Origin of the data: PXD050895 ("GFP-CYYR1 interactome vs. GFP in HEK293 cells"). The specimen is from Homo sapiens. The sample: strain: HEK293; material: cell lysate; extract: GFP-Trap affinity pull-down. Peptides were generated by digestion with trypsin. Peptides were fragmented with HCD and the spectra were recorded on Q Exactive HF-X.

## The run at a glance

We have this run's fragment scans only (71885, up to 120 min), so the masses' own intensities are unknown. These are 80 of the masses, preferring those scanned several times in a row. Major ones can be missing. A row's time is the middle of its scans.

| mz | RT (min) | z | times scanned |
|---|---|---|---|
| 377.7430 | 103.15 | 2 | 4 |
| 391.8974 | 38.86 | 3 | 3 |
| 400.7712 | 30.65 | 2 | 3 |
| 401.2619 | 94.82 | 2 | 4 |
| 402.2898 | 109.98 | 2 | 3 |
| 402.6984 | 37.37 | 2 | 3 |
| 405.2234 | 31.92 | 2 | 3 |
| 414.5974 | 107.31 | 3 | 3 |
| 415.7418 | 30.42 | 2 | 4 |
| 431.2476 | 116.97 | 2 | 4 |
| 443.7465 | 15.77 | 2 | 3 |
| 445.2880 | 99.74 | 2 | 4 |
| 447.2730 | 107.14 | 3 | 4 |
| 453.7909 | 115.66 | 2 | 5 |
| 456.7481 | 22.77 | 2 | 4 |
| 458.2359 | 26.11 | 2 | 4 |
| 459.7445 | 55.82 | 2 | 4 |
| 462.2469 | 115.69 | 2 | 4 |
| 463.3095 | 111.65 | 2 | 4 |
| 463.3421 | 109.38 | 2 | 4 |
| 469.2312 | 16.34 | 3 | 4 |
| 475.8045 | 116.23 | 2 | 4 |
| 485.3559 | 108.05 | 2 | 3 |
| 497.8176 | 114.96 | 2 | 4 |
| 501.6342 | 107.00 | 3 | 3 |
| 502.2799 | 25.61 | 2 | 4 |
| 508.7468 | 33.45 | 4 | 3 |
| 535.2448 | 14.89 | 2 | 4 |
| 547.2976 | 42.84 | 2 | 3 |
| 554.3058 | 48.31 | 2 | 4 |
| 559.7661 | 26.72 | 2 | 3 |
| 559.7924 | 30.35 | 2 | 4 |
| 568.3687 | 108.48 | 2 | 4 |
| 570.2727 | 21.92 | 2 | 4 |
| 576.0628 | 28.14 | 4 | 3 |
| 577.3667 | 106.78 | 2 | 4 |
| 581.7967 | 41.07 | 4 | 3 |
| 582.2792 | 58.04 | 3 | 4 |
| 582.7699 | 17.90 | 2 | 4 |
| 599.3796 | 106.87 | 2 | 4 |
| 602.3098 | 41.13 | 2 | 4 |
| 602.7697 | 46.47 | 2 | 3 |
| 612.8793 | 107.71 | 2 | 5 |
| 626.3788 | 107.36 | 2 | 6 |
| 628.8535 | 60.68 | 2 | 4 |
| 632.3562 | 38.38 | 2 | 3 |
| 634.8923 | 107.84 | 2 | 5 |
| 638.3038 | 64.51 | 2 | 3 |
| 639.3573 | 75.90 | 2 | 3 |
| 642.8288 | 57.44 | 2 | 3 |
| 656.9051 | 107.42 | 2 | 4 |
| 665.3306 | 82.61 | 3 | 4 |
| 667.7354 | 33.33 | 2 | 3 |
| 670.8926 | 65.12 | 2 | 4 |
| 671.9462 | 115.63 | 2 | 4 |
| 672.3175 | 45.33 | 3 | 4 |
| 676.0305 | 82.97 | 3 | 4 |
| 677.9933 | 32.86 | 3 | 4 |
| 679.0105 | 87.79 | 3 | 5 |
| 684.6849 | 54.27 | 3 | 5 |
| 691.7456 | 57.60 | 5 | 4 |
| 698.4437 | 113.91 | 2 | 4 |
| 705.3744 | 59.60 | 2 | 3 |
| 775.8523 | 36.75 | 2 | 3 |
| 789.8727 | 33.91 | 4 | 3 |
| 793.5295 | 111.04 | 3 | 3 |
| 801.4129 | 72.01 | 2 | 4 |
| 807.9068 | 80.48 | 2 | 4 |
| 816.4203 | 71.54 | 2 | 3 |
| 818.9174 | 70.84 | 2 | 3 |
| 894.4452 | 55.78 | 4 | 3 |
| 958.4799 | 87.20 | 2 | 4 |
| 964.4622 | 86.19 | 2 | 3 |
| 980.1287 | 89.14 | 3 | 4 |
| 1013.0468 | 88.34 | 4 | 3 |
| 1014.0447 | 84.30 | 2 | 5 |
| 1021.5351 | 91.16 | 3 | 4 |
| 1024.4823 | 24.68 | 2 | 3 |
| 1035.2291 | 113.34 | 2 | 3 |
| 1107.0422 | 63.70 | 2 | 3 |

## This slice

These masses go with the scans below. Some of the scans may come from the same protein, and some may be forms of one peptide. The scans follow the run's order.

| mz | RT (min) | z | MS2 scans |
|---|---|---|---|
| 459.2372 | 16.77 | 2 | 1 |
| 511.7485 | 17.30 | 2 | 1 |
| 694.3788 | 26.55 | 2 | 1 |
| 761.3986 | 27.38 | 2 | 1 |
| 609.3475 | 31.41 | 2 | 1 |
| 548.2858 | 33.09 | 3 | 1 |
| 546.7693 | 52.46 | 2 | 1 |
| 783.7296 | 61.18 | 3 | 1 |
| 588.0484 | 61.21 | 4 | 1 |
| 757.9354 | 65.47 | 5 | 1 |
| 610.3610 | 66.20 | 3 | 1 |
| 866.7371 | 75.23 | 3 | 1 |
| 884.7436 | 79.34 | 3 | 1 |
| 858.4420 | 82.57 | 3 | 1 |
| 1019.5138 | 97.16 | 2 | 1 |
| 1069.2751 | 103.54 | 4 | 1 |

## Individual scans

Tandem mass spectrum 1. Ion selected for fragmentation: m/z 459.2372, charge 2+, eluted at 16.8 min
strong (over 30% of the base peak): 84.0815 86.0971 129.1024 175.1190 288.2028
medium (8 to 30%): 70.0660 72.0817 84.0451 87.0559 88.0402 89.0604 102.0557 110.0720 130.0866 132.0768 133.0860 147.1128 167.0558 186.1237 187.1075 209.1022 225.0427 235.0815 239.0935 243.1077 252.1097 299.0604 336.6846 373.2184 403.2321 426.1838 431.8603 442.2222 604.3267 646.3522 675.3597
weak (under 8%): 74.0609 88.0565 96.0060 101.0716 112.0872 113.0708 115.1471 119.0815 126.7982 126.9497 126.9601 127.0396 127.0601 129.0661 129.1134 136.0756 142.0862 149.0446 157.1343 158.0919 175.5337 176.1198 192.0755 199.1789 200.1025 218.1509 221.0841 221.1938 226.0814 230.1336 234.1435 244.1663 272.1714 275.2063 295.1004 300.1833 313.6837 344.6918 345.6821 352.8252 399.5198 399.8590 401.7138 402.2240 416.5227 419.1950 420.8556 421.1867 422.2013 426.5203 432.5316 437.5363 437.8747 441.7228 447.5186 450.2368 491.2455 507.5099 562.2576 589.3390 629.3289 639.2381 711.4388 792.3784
Top candidate: NQALEQSK (confidence 90%)
Protein: CWF19-like protein 2 (CWF19L2, Q2TBE0)
Labelled peaks: 84.0451 [immonium E-H2O] | 84.0815 [immonium K-NH3] | 86.0971 [immonium L/I] | 87.0559 [a1] | 101.0716 [immonium Q] | 102.0557 [immonium E] | 129.1024 [y1-H2O] | 130.0866 [y1-NH3] | 147.1128 [y1] | 226.0814 [b2-NH3] | 234.1435 [y2] | 243.1077 [b2] | 402.2240 [y7++] | 450.2368 [parent-H2O++] | 491.2455 [y4] | 604.3267 [y5] | 675.3597 [y6]

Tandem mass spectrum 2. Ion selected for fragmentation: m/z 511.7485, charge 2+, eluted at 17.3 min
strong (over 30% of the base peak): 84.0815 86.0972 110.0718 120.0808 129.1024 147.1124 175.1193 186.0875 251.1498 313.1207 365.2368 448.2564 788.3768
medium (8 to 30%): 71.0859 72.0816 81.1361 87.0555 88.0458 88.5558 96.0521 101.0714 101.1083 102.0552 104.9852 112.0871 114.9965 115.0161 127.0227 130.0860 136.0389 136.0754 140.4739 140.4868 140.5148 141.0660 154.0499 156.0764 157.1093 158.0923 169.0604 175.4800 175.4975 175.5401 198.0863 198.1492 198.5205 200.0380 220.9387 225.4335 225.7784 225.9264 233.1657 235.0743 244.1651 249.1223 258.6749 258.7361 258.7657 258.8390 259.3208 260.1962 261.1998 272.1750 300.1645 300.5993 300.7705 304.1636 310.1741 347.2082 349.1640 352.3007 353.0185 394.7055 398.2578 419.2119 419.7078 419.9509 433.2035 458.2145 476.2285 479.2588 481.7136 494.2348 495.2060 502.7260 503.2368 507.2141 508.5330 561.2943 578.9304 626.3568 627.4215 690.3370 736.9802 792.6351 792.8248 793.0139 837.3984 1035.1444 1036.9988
Top candidate: ANFEKEER (confidence 99%)
Protein: CWF19-like protein 2 (CWF19L2, Q2TBE0)
Labelled peaks: 84.0815 [immonium K-NH3] | 87.0555 [immonium N] | 101.1083 [immonium K] | 102.0552 [immonium E] | 112.0871 [immonium R-NH3] | 120.0808 [immonium F] | 157.1093 [y1-H2O] | 158.0923 [a2] | 169.0604 [b2-NH3] | 175.1193 [y1] | 186.0875 [b2] | 304.1636 [y2] | 419.2119 [y6++] | 433.2035 [y3] | 476.2285 [y7++] | 503.2368 [parent-NH3++] | 561.2943 [y4] | 690.3370 [y5] | 837.3984 [y6]

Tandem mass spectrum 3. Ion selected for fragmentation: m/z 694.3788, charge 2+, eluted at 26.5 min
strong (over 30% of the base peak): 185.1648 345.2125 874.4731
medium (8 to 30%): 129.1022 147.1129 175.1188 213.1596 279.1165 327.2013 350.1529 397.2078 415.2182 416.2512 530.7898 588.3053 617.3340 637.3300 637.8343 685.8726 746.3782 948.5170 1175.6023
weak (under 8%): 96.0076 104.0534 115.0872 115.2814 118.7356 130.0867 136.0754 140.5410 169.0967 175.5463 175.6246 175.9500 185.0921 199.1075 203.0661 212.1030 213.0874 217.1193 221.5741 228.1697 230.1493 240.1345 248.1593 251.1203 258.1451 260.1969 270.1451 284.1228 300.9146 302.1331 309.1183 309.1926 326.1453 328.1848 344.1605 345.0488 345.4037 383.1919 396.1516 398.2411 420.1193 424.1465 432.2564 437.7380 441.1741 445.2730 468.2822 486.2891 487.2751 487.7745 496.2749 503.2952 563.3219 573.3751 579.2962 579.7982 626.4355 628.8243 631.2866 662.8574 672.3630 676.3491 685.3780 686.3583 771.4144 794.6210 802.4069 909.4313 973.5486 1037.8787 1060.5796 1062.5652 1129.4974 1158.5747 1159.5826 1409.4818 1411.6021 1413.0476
Top candidate: LVDSVKENAGTVR (confidence 99%)
Protein: Protein pelota homolog (PELO, Q9BRX2)
Labelled peaks: 175.1188 [y1] | 185.1648 [a2] | 203.0661 [internal DS] | 213.1596 [b2] | 228.1697 [internal VK] | 230.1493 [internal KE-CO] | 240.1345 [internal KE-H2O] | 258.1451 [internal KE] | 284.1228 [internal VDS-H2O] | 302.1331 [internal VDS] | 328.1848 [b3] | 397.2078 [b4-H2O] | 415.2182 [b4] | 432.2564 [y4] | 437.7380 [y8++] | 487.2751 [y9++] | 487.7745 [y9++ 13C] | 496.2749 [b5-H2O] | 503.2952 [y5] | 530.7898 [y10++] | 579.2962 [y11-H2O++] | 579.7982 [y11-NH3++] | 588.3053 [y11++] | 617.3340 [y6] | 628.8243 [y12-H2O++] | 637.8343 [y12++] | 685.3780 [parent-H2O++] | 685.8726 [parent-NH3++] | 746.3782 [y7] | 771.4144 [b7] | 874.4731 [y8] | 973.5486 [y9] | 1060.5796 [y10] | 1158.5747 [y11-NH3] | 1159.5826 [y11-NH3 13C] | 1175.6023 [y11]

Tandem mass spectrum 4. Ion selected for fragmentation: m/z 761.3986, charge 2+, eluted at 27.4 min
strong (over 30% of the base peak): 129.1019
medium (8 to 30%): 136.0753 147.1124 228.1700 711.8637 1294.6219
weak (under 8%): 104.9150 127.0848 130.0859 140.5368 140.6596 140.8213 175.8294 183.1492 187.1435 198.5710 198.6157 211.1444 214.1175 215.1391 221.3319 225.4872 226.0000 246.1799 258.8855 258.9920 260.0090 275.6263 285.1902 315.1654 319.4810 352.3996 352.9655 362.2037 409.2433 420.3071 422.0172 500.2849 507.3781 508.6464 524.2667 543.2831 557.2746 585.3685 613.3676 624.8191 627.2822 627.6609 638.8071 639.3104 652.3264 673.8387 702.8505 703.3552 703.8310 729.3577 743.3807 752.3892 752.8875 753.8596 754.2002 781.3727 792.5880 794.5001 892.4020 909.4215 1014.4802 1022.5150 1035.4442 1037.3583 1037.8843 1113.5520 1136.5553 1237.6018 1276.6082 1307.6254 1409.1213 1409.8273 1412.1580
Top candidate: VKGTNIQENEYVK (confidence 99%)
Protein: Protein pelota homolog (PELO, Q9BRX2)
Labelled peaks: 129.1019 [y1-H2O] | 130.0859 [y1-NH3] | 136.0753 [immonium Y] | 147.1124 [y1] | 211.1444 [b2-NH3] | 228.1700 [b2] | 246.1799 [y2] | 285.1902 [b3] | 409.2433 [y3] | 500.2849 [b5] | 557.2746 [b10++] | 585.3685 [a6] | 613.3676 [b6] | 638.8071 [b11++] | 639.3104 [y11-NH3++] | 652.3264 [y5] | 702.8505 [y12-H2O++] | 703.3552 [y12-NH3++] | 711.8637 [y12++] | 752.3892 [parent-H2O++] | 752.8875 [parent-NH3++] | 781.3727 [y6] | 892.4020 [y7-NH3] | 909.4215 [y7] | 1022.5150 [y8] | 1113.5520 [b10] | 1136.5553 [y9] | 1237.6018 [y10] | 1276.6082 [b11] | 1294.6219 [y11]

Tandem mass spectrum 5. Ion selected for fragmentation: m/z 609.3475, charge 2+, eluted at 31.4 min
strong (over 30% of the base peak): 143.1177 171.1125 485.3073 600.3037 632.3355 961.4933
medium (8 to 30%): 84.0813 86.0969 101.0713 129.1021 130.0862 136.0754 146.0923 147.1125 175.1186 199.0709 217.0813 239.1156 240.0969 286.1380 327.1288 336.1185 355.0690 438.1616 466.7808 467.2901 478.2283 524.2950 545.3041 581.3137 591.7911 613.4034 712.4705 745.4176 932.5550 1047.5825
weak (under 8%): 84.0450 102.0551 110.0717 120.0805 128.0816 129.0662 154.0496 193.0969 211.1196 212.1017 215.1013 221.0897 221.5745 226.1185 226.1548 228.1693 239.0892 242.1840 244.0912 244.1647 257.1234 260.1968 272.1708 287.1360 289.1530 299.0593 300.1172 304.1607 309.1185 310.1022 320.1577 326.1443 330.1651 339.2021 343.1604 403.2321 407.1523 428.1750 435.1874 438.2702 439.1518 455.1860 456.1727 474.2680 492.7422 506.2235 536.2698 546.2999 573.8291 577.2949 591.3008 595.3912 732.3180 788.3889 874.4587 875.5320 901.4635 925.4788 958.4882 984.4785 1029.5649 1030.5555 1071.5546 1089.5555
Top candidate: AVDGYVKPQIK (confidence 99%)
Protein: Signal transducer and activator of transcription 5B (STAT5B, P51692) (or a close relative)
Labelled peaks: 84.0450 [immonium Q-NH3] | 84.0813 [immonium K-NH3] | 86.0969 [immonium L/I] | 101.0713 [immonium Q] | 129.1021 [y1-H2O] | 130.0862 [y1-NH3] | 136.0754 [immonium Y] | 143.1177 [a2] | 147.1125 [y1] | 171.1125 [b2] | 193.0969 [internal GY-CO] | 215.1013 [internal VD] | 221.0897 [internal GY] | 226.1185 [internal PQ] | 226.1548 [internal KP] | 228.1693 [internal VK] | 242.1840 [y2-H2O] | 260.1968 [y2] | 286.1380 [b3] | 320.1577 [internal GYV] | 336.1185 [internal DGY] | 339.2021 [internal PQI] | 343.1604 [b4] | 435.1874 [internal VDGY] | 438.2702 [y7++] | 466.7808 [y8++] | 478.2283 [a5] | 485.3073 [y4] | 506.2235 [b5] | 524.2950 [y9++] | 573.8291 [y10++] | 613.4034 [y5] | 712.4705 [y6] | 875.5320 [y7] | 932.5550 [y8] | 1029.5649 [y9-H2O] | 1030.5555 [y9-NH3] | 1047.5825 [y9]

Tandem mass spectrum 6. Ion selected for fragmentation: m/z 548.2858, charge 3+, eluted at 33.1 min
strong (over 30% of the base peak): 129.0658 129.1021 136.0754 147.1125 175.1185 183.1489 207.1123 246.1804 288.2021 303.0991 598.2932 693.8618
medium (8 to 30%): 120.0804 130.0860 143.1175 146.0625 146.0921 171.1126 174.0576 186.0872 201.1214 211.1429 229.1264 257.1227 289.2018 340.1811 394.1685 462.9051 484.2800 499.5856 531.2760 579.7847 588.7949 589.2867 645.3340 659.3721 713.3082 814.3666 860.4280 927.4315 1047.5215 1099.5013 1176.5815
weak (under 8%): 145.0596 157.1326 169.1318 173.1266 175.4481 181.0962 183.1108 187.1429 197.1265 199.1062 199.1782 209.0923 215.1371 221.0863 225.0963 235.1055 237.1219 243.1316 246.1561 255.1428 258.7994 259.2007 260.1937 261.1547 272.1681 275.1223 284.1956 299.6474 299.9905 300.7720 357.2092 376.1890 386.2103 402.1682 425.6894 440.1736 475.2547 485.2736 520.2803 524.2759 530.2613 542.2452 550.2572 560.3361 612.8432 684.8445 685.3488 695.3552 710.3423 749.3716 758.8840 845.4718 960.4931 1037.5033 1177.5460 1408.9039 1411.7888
Top candidate: AGQPLESDSVKQDIR (confidence 99%)
Protein: TBC1 domain family member 24 (TBC1D24, Q9ULP9)
Labelled peaks: 129.0658 [b2] | 175.1185 [y1] | 229.1264 [a3] | 257.1227 [b3] | 288.2021 [y2] | 485.2736 [internal KQDI] | 524.2759 [y9++] | 542.2452 [internal PLESD] | 579.7847 [y10-H2O++] | 588.7949 [y10++] | 645.3340 [y11++] | 659.3721 [y5] | 685.3488 [y12-NH3++] | 693.8618 [y12++] | 749.3716 [y13-NH3++] | 845.4718 [y7] | 960.4931 [y8] | 1176.5815 [y10]

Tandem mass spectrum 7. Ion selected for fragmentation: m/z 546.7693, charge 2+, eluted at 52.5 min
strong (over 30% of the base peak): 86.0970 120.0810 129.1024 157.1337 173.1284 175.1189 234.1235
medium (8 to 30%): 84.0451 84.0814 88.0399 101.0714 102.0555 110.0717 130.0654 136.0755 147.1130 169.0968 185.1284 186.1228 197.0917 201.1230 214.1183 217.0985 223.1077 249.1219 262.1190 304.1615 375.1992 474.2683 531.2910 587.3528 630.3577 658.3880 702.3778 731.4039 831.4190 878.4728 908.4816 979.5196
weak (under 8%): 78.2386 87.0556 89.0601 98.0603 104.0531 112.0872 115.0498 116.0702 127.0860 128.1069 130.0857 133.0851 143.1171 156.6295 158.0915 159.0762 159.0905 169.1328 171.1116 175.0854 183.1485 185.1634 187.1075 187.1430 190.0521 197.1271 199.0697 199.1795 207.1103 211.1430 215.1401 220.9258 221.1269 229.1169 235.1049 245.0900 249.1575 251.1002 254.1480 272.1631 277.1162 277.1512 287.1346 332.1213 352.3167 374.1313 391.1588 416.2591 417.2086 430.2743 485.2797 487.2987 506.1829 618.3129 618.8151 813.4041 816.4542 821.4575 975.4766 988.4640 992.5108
Top candidate: NFEDIVAER (confidence 99%)
Protein: CWF19-like protein 2 (CWF19L2, Q2TBE0)
Labelled peaks: 84.0451 [immonium E-H2O] | 86.0970 [immonium L/I] | 87.0556 [a1] | 88.0399 [immonium D] | 102.0555 [immonium E] | 112.0872 [immonium R-NH3] | 120.0810 [immonium F] | 158.0915 [y1-NH3] | 175.1189 [y1] | 234.1235 [a2] | 245.0900 [b2-NH3] | 262.1190 [b2] | 287.1346 [y2-NH3] | 304.1615 [y2] | 374.1313 [b3-NH3] | 375.1992 [y3] | 391.1588 [b3] | 474.2683 [y4] | 506.1829 [b4] | 587.3528 [y5] | 702.3778 [y6] | 813.4041 [y7-H2O] | 831.4190 [y7]
Probably co-isolated: VNFTVDQIR, 2+, precursor 546.30. Ions: 214.1183 [b2] | 416.2591 [y3] | 531.2910 [y4] | 630.3577 [y5] | 731.4039 [y6] | 878.4728 [y7] | 992.5108 [y8]

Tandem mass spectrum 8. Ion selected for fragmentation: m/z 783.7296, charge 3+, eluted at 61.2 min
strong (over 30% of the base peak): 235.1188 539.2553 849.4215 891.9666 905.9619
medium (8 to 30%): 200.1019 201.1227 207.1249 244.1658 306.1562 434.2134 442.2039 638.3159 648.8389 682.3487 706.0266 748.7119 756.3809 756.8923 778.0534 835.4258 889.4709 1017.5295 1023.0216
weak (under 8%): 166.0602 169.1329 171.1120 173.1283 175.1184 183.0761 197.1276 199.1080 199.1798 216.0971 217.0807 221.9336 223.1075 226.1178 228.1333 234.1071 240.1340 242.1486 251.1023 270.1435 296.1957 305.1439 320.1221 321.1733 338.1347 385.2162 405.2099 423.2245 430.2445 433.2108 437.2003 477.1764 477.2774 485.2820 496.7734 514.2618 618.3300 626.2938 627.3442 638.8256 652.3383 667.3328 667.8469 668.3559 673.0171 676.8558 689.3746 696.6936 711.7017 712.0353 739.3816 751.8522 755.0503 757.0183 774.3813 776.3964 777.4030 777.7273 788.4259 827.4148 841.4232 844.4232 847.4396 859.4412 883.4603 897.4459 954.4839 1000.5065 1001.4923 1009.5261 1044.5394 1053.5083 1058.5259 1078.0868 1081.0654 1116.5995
Top candidate: RVEELLGRPMDSQWIPHAQS (confidence 99%)
Protein: Signal transducer and activator of transcription 5B (STAT5B, P51692)
Labelled peaks: 216.0971 [y2-H2O] | 217.0807 [y2-NH3] | 234.1071 [y2] | 305.1439 [y3] | 306.1562 [internal PHA] | 385.2162 [b3] | 434.2134 [internal PHAQ] | 442.2039 [y4] | 477.2774 [b8++] | 514.2618 [b4] | 539.2553 [y5] | 627.3442 [b5] | 648.8389 [b11++] | 652.3383 [y6] | 756.3809 [b13++] | 777.7273 [parent-H2O+++] | 778.0534 [parent-NH3+++] | 849.4215 [b14++] | 897.4459 [b15-NH3++] | 905.9619 [b15++] | 954.4839 [b16++] | 1023.0216 [b17++] | 1053.5083 [y9] | 1058.5259 [b18++]

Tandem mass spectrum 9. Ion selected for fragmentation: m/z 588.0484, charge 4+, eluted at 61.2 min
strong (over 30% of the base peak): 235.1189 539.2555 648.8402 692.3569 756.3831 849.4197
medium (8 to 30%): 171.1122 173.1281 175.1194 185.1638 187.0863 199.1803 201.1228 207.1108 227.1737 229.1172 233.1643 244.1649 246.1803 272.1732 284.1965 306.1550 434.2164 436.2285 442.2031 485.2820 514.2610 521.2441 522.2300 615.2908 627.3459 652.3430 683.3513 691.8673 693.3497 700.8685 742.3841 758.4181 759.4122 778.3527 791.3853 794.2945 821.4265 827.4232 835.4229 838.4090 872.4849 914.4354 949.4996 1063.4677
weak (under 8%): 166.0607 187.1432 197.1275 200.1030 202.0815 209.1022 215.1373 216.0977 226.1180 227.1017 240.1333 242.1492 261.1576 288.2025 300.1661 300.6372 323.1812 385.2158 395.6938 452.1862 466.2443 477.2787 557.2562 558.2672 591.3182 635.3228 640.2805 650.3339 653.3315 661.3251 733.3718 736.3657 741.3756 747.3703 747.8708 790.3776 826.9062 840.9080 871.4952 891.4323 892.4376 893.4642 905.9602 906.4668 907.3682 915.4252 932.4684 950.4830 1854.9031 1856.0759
The same neutral mass as scan 8, at another charge and at about the same time. Recurring here: that scan's b8++, b11++, b13++, b14++, b15++, y4, y5 and y6.
Top candidate: RVEELLGRPMDSQWIPHAQS (confidence 99%)
Protein: Signal transducer and activator of transcription 5B (STAT5B, P51692)
Labelled peaks: 171.1122 [internal LG] | 199.1803 [internal LL-CO] | 200.1030 [internal AQ] | 201.1228 [internal VE-CO] | 209.1022 [internal HA] | 216.0977 [y2-H2O] | 227.1737 [internal LL] | 229.1172 [internal VE] | 235.1189 [internal PH] | 284.1965 [internal LLG] | 306.1550 [internal PHA] | 385.2158 [b3] | 434.2164 [internal PHAQ] | 442.2031 [y4] | 477.2787 [b8++] | 514.2610 [b4] | 521.2441 [y5-H2O] | 522.2300 [y5-NH3] | 539.2555 [y5] | 591.3182 [b10++] | 627.3459 [b5] | 635.3228 [y6-NH3] | 648.8402 [b11++] | 652.3430 [y6] | 683.3513 [b12-H2O++] | 692.3569 [b12++] | 747.3703 [b13-H2O++] | 747.8708 [b13-NH3++] | 756.3831 [b13++] | 838.4090 [y7] | 840.9080 [b14-NH3++] | 849.4197 [b14++] | 905.9602 [b15++] | 906.4668 [b15++ 13C]

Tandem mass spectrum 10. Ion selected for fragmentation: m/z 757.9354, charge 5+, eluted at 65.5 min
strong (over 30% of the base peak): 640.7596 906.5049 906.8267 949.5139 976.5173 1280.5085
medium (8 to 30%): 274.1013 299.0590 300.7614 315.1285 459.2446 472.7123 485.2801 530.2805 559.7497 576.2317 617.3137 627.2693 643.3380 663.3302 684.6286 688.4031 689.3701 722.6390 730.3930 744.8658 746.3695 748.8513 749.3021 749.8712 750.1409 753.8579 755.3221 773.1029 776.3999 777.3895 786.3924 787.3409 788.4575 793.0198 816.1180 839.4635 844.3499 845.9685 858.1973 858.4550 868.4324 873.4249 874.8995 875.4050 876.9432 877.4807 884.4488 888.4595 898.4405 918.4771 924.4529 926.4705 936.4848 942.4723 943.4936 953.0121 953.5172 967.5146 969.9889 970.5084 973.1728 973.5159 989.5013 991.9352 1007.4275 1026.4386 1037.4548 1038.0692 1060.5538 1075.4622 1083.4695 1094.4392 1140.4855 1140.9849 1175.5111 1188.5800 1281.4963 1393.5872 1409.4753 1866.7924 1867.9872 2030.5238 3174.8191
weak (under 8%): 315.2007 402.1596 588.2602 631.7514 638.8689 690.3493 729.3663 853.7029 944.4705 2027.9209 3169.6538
Top candidate: NENTRNDYSGEILNNCCVM[Oxidation]E[Dehydrated]YHQATGTLSAHFR (confidence 85%); or something else (confidence 15%)
Protein: Signal transducer and activator of transcription 5B (STAT5B, P51692)
Labelled peaks: 274.1013 [internal SGE] | 459.2446 [y3] | 530.2805 [y4] | 576.2317 [b10++] | 617.3137 [y5] | 631.7514 [b11-H2O++] | 640.7596 [b11++] | 663.3302 [y12++] | 684.6286 [y18+++] | 722.6390 [y19+++] | 730.3930 [y6] | 744.8658 [y13++] | 844.3499 [b7] | 888.4595 [y8] | 989.5013 [y9] | 1007.4275 [b8] | 1026.4386 [y18++] | 1060.5538 [y10] | 1083.4695 [y19++] | 1094.4392 [b9] | 1140.4855 [y20++] | 1140.9849 [y20++ 13C] | 1280.5085 [b11] | 1393.5872 [b12]

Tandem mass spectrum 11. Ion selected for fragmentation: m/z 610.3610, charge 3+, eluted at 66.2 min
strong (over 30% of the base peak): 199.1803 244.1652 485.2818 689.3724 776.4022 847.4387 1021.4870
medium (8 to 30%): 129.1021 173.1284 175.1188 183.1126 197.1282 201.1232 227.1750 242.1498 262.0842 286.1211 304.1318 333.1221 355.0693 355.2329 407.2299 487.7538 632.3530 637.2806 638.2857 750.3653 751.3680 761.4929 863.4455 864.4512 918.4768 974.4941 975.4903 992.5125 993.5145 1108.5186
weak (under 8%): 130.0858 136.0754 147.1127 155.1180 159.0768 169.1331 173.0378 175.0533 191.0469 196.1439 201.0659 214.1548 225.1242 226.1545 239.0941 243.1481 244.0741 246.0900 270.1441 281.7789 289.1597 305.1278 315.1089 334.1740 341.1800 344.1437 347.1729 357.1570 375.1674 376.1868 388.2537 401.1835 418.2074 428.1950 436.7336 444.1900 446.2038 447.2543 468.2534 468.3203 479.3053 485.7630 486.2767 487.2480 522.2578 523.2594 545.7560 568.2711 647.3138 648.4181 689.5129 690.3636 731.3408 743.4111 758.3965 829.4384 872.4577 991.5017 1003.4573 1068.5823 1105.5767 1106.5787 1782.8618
Top candidate: ILHHLEEPVIFIGALK (confidence 90%)
Protein: Fanconi anemia core complex-associated protein 100 (FAAP100, Q0VG06)
Labelled peaks: 129.1021 [y1-H2O] | 130.0858 [y1-NH3] | 147.1127 [y1] | 199.1803 [a2] | 227.1750 [b2] | 242.1498 [b4-H2O++] | 388.2537 [y4] | 436.7336 [b7++] | 479.3053 [y9++] | 648.4181 [y6] | 743.4111 [b6] | 761.4929 [y7] | 872.4577 [b7] | 1068.5823 [b9]
Probably co-isolated: IIQLLDDYPK, 2+, precursor 609.34. Ions: 244.1652 [y2] | 355.2329 [b3] | 407.2299 [y3] | 468.3203 [b4] | 522.2578 [y4] | 637.2806 [y5] | 750.3653 [y6] | 863.4455 [y7] | 991.5017 [y8]

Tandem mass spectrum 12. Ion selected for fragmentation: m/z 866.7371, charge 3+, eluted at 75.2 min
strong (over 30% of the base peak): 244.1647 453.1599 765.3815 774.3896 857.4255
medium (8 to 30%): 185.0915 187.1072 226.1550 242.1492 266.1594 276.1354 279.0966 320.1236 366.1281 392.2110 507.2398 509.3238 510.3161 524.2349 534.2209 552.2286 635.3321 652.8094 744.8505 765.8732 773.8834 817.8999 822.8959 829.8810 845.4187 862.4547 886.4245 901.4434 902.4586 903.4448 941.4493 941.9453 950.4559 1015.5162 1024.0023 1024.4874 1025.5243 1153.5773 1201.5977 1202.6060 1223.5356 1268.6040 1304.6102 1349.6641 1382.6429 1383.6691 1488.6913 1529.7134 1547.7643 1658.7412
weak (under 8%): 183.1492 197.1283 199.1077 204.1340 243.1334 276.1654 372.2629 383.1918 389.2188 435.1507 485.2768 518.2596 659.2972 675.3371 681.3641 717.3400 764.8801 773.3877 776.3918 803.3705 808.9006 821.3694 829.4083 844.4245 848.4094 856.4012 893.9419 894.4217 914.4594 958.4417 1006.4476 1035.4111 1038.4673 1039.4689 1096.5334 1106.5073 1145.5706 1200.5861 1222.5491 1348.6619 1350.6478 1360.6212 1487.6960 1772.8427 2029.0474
Top candidate: SSYDVFQLEFNDGAYNIKDSTGK (confidence 99%)
Protein: Fascin (FSCN1, Q16658)
Labelled peaks: 187.1072 [y2-NH3] | 204.1340 [y2] | 320.1236 [b3-H2O] | 366.1281 [internal SYD] | 389.2188 [internal FQL] | 392.2110 [y4] | 435.1507 [b4-H2O] | 453.1599 [b4] | 507.2398 [y5] | 518.2596 [internal FQLE] | 524.2349 [a5] | 534.2209 [b5-H2O] | 552.2286 [b5] | 635.3321 [y6] | 821.3694 [y15-NH3++] | 829.8810 [y15++] | 845.4187 [y8-NH3] | 862.4547 [y8] | 886.4245 [y16++] | 941.4493 [y17-H2O++] | 941.9453 [y17-NH3++] | 950.4559 [y17++] | 1024.0023 [y18++] | 1025.5243 [y9] | 1153.5773 [y11] | 1268.6040 [y12] | 1382.6429 [y13] | 1529.7134 [y14] | 1658.7412 [y15]

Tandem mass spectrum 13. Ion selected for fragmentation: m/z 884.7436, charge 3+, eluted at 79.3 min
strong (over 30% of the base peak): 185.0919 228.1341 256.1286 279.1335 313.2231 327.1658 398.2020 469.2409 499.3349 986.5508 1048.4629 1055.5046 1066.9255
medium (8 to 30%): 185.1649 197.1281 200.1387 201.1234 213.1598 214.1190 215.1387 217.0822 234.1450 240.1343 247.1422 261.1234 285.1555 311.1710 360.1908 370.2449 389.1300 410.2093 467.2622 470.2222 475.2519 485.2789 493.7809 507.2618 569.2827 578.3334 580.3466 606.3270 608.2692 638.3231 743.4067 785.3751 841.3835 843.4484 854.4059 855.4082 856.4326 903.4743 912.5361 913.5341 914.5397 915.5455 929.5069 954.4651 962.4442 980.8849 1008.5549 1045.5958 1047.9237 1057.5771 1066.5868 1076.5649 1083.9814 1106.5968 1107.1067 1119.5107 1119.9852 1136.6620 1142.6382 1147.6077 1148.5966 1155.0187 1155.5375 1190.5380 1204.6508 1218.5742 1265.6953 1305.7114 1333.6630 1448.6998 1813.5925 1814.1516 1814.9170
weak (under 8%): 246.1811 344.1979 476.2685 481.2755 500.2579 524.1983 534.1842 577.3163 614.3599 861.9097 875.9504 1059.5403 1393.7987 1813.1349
Top candidate: MASKFMGKTDGDYYTLDDMFVSK picked at isotope +2 (confidence 60%); or something else (confidence 40%)
Protein: CWF19-like protein 2 (CWF19L2, Q2TBE0), if the peptide is right
Labelled peaks: 234.1450 [y2] | 841.3835 [y7] | 954.4651 [y8] | 1055.5046 [y9] | 1218.5742 [y10]

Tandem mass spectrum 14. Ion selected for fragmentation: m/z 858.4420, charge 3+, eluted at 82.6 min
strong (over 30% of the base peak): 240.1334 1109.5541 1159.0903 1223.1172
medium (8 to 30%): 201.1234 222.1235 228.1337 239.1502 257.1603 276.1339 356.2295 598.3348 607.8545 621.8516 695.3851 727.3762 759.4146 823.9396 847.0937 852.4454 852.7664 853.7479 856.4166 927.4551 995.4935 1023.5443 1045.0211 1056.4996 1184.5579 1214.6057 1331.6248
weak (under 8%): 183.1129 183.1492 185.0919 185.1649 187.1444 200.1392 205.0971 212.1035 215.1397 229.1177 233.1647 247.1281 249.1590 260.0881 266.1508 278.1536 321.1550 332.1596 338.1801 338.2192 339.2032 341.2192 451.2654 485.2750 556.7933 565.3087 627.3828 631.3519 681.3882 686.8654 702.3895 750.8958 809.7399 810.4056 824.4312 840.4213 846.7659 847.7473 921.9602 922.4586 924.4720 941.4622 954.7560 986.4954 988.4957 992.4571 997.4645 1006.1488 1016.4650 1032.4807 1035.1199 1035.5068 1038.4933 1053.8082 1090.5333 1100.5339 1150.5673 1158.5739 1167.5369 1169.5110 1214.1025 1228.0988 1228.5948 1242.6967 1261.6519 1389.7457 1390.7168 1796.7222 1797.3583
Top candidate: KQVEVFRQNLFQEAEEFLYR (confidence 99%)
Protein: Proteasome activator complex subunit 2 (PSME2, Q9UL46)
Labelled peaks: 200.1392 [internal QV-CO] | 201.1234 [internal VE-CO] | 228.1337 [internal QV] | 229.1177 [internal VE] | 239.1502 [b2-H2O] | 240.1334 [b2-NH3] | 257.1603 [b2] | 276.1339 [internal FQ] | 321.1550 [y2-NH3] | 338.1801 [y2] | 338.2192 [b3-H2O] | 339.2032 [b3-NH3] | 356.2295 [b3] | 451.2654 [y3] | 485.2750 [b4] | 556.7933 [b9-NH3++] | 565.3087 [b9++] | 598.3348 [y4] | 621.8516 [b10++] | 686.8654 [b11-NH3++] | 695.3851 [b11++] | 727.3762 [y5] | 750.8958 [b12-NH3++] | 759.4146 [b12++] | 823.9396 [b13++] | 852.4454 [parent-H2O+++] | 852.7664 [parent-NH3+++] | 856.4166 [y6] | 921.9602 [y14++] | 922.4586 [y14++ 13C] | 927.4551 [y7] | 986.4954 [y15-H2O++] | 988.4957 [b16++] | 995.4935 [y15++] | 1038.4933 [y8-H2O] | 1045.0211 [y16++] | 1056.4996 [y8] | 1100.5339 [y17-H2O++] | 1109.5541 [y17++] | 1150.5673 [y18-NH3++] | 1159.0903 [y18++] | 1167.5369 [y9-NH3] | 1184.5579 [y9] | 1214.1025 [y19-H2O++] | 1214.6057 [y19-NH3++] | 1223.1172 [y19++] | 1242.6967 [b10] | 1331.6248 [y10]

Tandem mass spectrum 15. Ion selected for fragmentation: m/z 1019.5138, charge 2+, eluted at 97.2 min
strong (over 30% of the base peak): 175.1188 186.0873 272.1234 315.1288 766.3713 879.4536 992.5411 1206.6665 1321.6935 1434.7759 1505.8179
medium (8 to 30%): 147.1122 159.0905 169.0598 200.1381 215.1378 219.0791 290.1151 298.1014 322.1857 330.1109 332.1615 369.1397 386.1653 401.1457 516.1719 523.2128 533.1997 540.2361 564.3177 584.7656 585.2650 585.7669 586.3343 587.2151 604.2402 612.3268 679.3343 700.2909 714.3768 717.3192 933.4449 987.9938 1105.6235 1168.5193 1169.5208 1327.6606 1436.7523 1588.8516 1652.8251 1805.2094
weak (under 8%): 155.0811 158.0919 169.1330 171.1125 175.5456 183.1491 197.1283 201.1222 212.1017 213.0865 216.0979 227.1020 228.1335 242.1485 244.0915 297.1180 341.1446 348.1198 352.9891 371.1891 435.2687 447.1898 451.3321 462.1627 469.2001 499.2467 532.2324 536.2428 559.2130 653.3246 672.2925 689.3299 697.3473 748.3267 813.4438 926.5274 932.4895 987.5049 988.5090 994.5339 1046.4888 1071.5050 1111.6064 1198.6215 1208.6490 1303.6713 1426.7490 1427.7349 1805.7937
Top candidate: ANEAM[Oxidation]AIDTLLISDELFR (confidence 98%)
Protein: Protein pelota homolog (PELO, Q9BRX2)
Labelled peaks: 158.0919 [a2] | 169.0598 [b2-NH3] | 175.1188 [y1] | 186.0873 [b2] | 197.1283 [internal TL-H2O] | 201.1222 [internal IS] | 215.1378 [internal TL] | 216.0979 [internal NE-CO] | 219.0791 [internal AM[Oxidation]] | 244.0915 [internal NE] | 290.1151 [internal AM[Oxidation]A] | 297.1180 [b3-H2O] | 298.1014 [b3-NH3] | 315.1288 [b3] | 322.1857 [y2] | 330.1109 [internal EAM[Oxidation]-H2O] | 332.1615 [internal M[Oxidation]AI] | 348.1198 [internal EAM[Oxidation]] | 369.1397 [b4-NH3] | 386.1653 [b4] | 435.2687 [y3] | 447.1898 [internal M[Oxidation]AID] | 462.1627 [internal NEAM[Oxidation]] | 469.2001 [b5-CH4SO] | 516.1719 [b5-NH3] | 533.1997 [b5] | 540.2361 [b6-CH4SO] | 564.3177 [y4] | 587.2151 [b6-NH3] | 604.2402 [b6] | 653.3246 [b7-CH4SO] | 679.3343 [y5] | 689.3299 [a7] | 700.2909 [b7-NH3] | 717.3192 [b7] | 766.3713 [y6] | 879.4536 [y7] | 987.5049 [parent-CH4SO++] | 992.5411 [y8] | 1046.4888 [b10] | 1105.6235 [y9] | 1206.6665 [y10] | 1208.6490 [b12-CH4SO] | 1303.6713 [y11-H2O] | 1321.6935 [y11] | 1434.7759 [y12] | 1505.8179 [y13] | 1588.8516 [y14-CH4SO] | 1652.8251 [b16-CH4SO]

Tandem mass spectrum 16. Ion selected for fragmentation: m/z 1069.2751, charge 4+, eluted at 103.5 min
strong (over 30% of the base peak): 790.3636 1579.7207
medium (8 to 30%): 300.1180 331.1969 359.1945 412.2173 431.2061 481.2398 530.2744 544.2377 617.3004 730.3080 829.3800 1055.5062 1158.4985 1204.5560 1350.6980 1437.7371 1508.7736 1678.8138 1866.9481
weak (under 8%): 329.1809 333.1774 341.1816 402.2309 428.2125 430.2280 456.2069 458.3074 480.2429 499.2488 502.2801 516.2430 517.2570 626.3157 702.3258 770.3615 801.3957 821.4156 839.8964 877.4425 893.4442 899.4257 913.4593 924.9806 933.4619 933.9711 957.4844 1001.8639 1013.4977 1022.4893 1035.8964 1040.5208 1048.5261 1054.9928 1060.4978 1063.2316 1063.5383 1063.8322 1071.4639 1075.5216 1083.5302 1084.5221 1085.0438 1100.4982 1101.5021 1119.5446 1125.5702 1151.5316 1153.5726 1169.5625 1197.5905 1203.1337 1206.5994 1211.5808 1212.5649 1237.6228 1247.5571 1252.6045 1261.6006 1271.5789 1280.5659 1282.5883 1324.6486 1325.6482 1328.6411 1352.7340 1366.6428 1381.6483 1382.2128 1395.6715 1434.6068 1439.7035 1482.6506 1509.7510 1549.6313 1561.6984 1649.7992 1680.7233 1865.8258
Top candidate: TSGLASPQLVFSHWEIIPSDPFWVPTTEEEYLHFGEK (confidence 90%)
Protein: Elongation factor-like GTPase 1 (EFL1, Q7Z2Z2)
Labelled peaks: 300.1180 [internal PSD] | 329.1809 [internal SGLA] | 331.1969 [a4] | 333.1774 [y3] | 341.1816 [b4-H2O] | 359.1945 [b4] | 402.2309 [a5] | 412.2173 [b5-H2O] | 430.2280 [b5] | 431.2061 [internal PFW] | 480.2429 [y4] | 499.2488 [b6-H2O] | 517.2570 [b6] | 530.2744 [internal PFWV] | 544.2377 [internal PSDPF] | 617.3004 [y5] | 790.3636 [y13++] | 839.8964 [y14++] | 877.4425 [b16++] | 893.4442 [y7] | 924.9806 [b17-H2O++] | 1022.4893 [y8] | 1054.9928 [y17++] | 1083.5302 [b20++] | 1151.5316 [y9] | 1204.5560 [y20++] | 1252.6045 [y21-NH3++] | 1280.5659 [y10] | 1381.6483 [y11] | 1482.6506 [y12] | 1561.6984 [y13-H2O] | 1579.7207 [y13] | 1678.8138 [y14] | 1866.9481 [b17]

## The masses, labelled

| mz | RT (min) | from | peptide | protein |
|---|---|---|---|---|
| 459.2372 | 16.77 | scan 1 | NQALEQSK | CWF19L2 |
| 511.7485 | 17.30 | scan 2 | ANFEKEER | CWF19L2 |
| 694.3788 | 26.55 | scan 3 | LVDSVKENAGTVR | PELO |
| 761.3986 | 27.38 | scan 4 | VKGTNIQENEYVK | PELO |
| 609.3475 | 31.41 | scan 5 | AVDGYVKPQIK | STAT5B (or a close relative) |
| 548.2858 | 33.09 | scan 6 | AGQPLESDSVKQDIR | TBC1D24 |
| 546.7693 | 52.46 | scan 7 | NFEDIVAER | CWF19L2 |
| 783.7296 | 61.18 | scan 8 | RVEELLGRPMDSQWIPHAQS | STAT5B |
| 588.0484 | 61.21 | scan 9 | RVEELLGRPMDSQWIPHAQS | STAT5B |
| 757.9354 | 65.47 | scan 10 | NENTRNDYSGEILNNCCVM[Oxidation]E[Dehydrated]YHQATGTLSAHFR | STAT5B |
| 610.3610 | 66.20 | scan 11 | ILHHLEEPVIFIGALK | FAAP100 |
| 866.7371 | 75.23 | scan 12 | SSYDVFQLEFNDGAYNIKDSTGK | FSCN1 |
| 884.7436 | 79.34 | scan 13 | MASKFMGKTDGDYYTLDDMFVSK picked at isotope +2 (uncertain) | CWF19L2, if the peptide is right |
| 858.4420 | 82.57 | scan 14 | KQVEVFRQNLFQEAEEFLYR | PSME2 |
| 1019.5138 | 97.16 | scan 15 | ANEAM[Oxidation]AIDTLLISDELFR | PELO |
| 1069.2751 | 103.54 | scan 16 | TSGLASPQLVFSHWEIIPSDPFWVPTTEEEYLHFGEK | EFL1 |

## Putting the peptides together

- Scans 1, 2 and 7: 3 peptides of CWF19-like protein 2 (CWF19L2, Q2TBE0). These scans cover residues 38-45, 185-192 and 250-258 of its 894 residues. Scan 13 may belong here too.
- Scans 3, 4 and 15: 3 peptides of Protein pelota homolog (PELO, Q9BRX2). These scans cover residues 83-95, 302-319 and 332-344 of its 385 residues.
- Scans 5, 8, 9 and 10: 3 peptides of Signal transducer and activator of transcription 5B (STAT5B, P51692). These scans cover residues 385-417, 695-705 and 768-787 of its 787 residues. 1 of the peptides could also come from a close relative.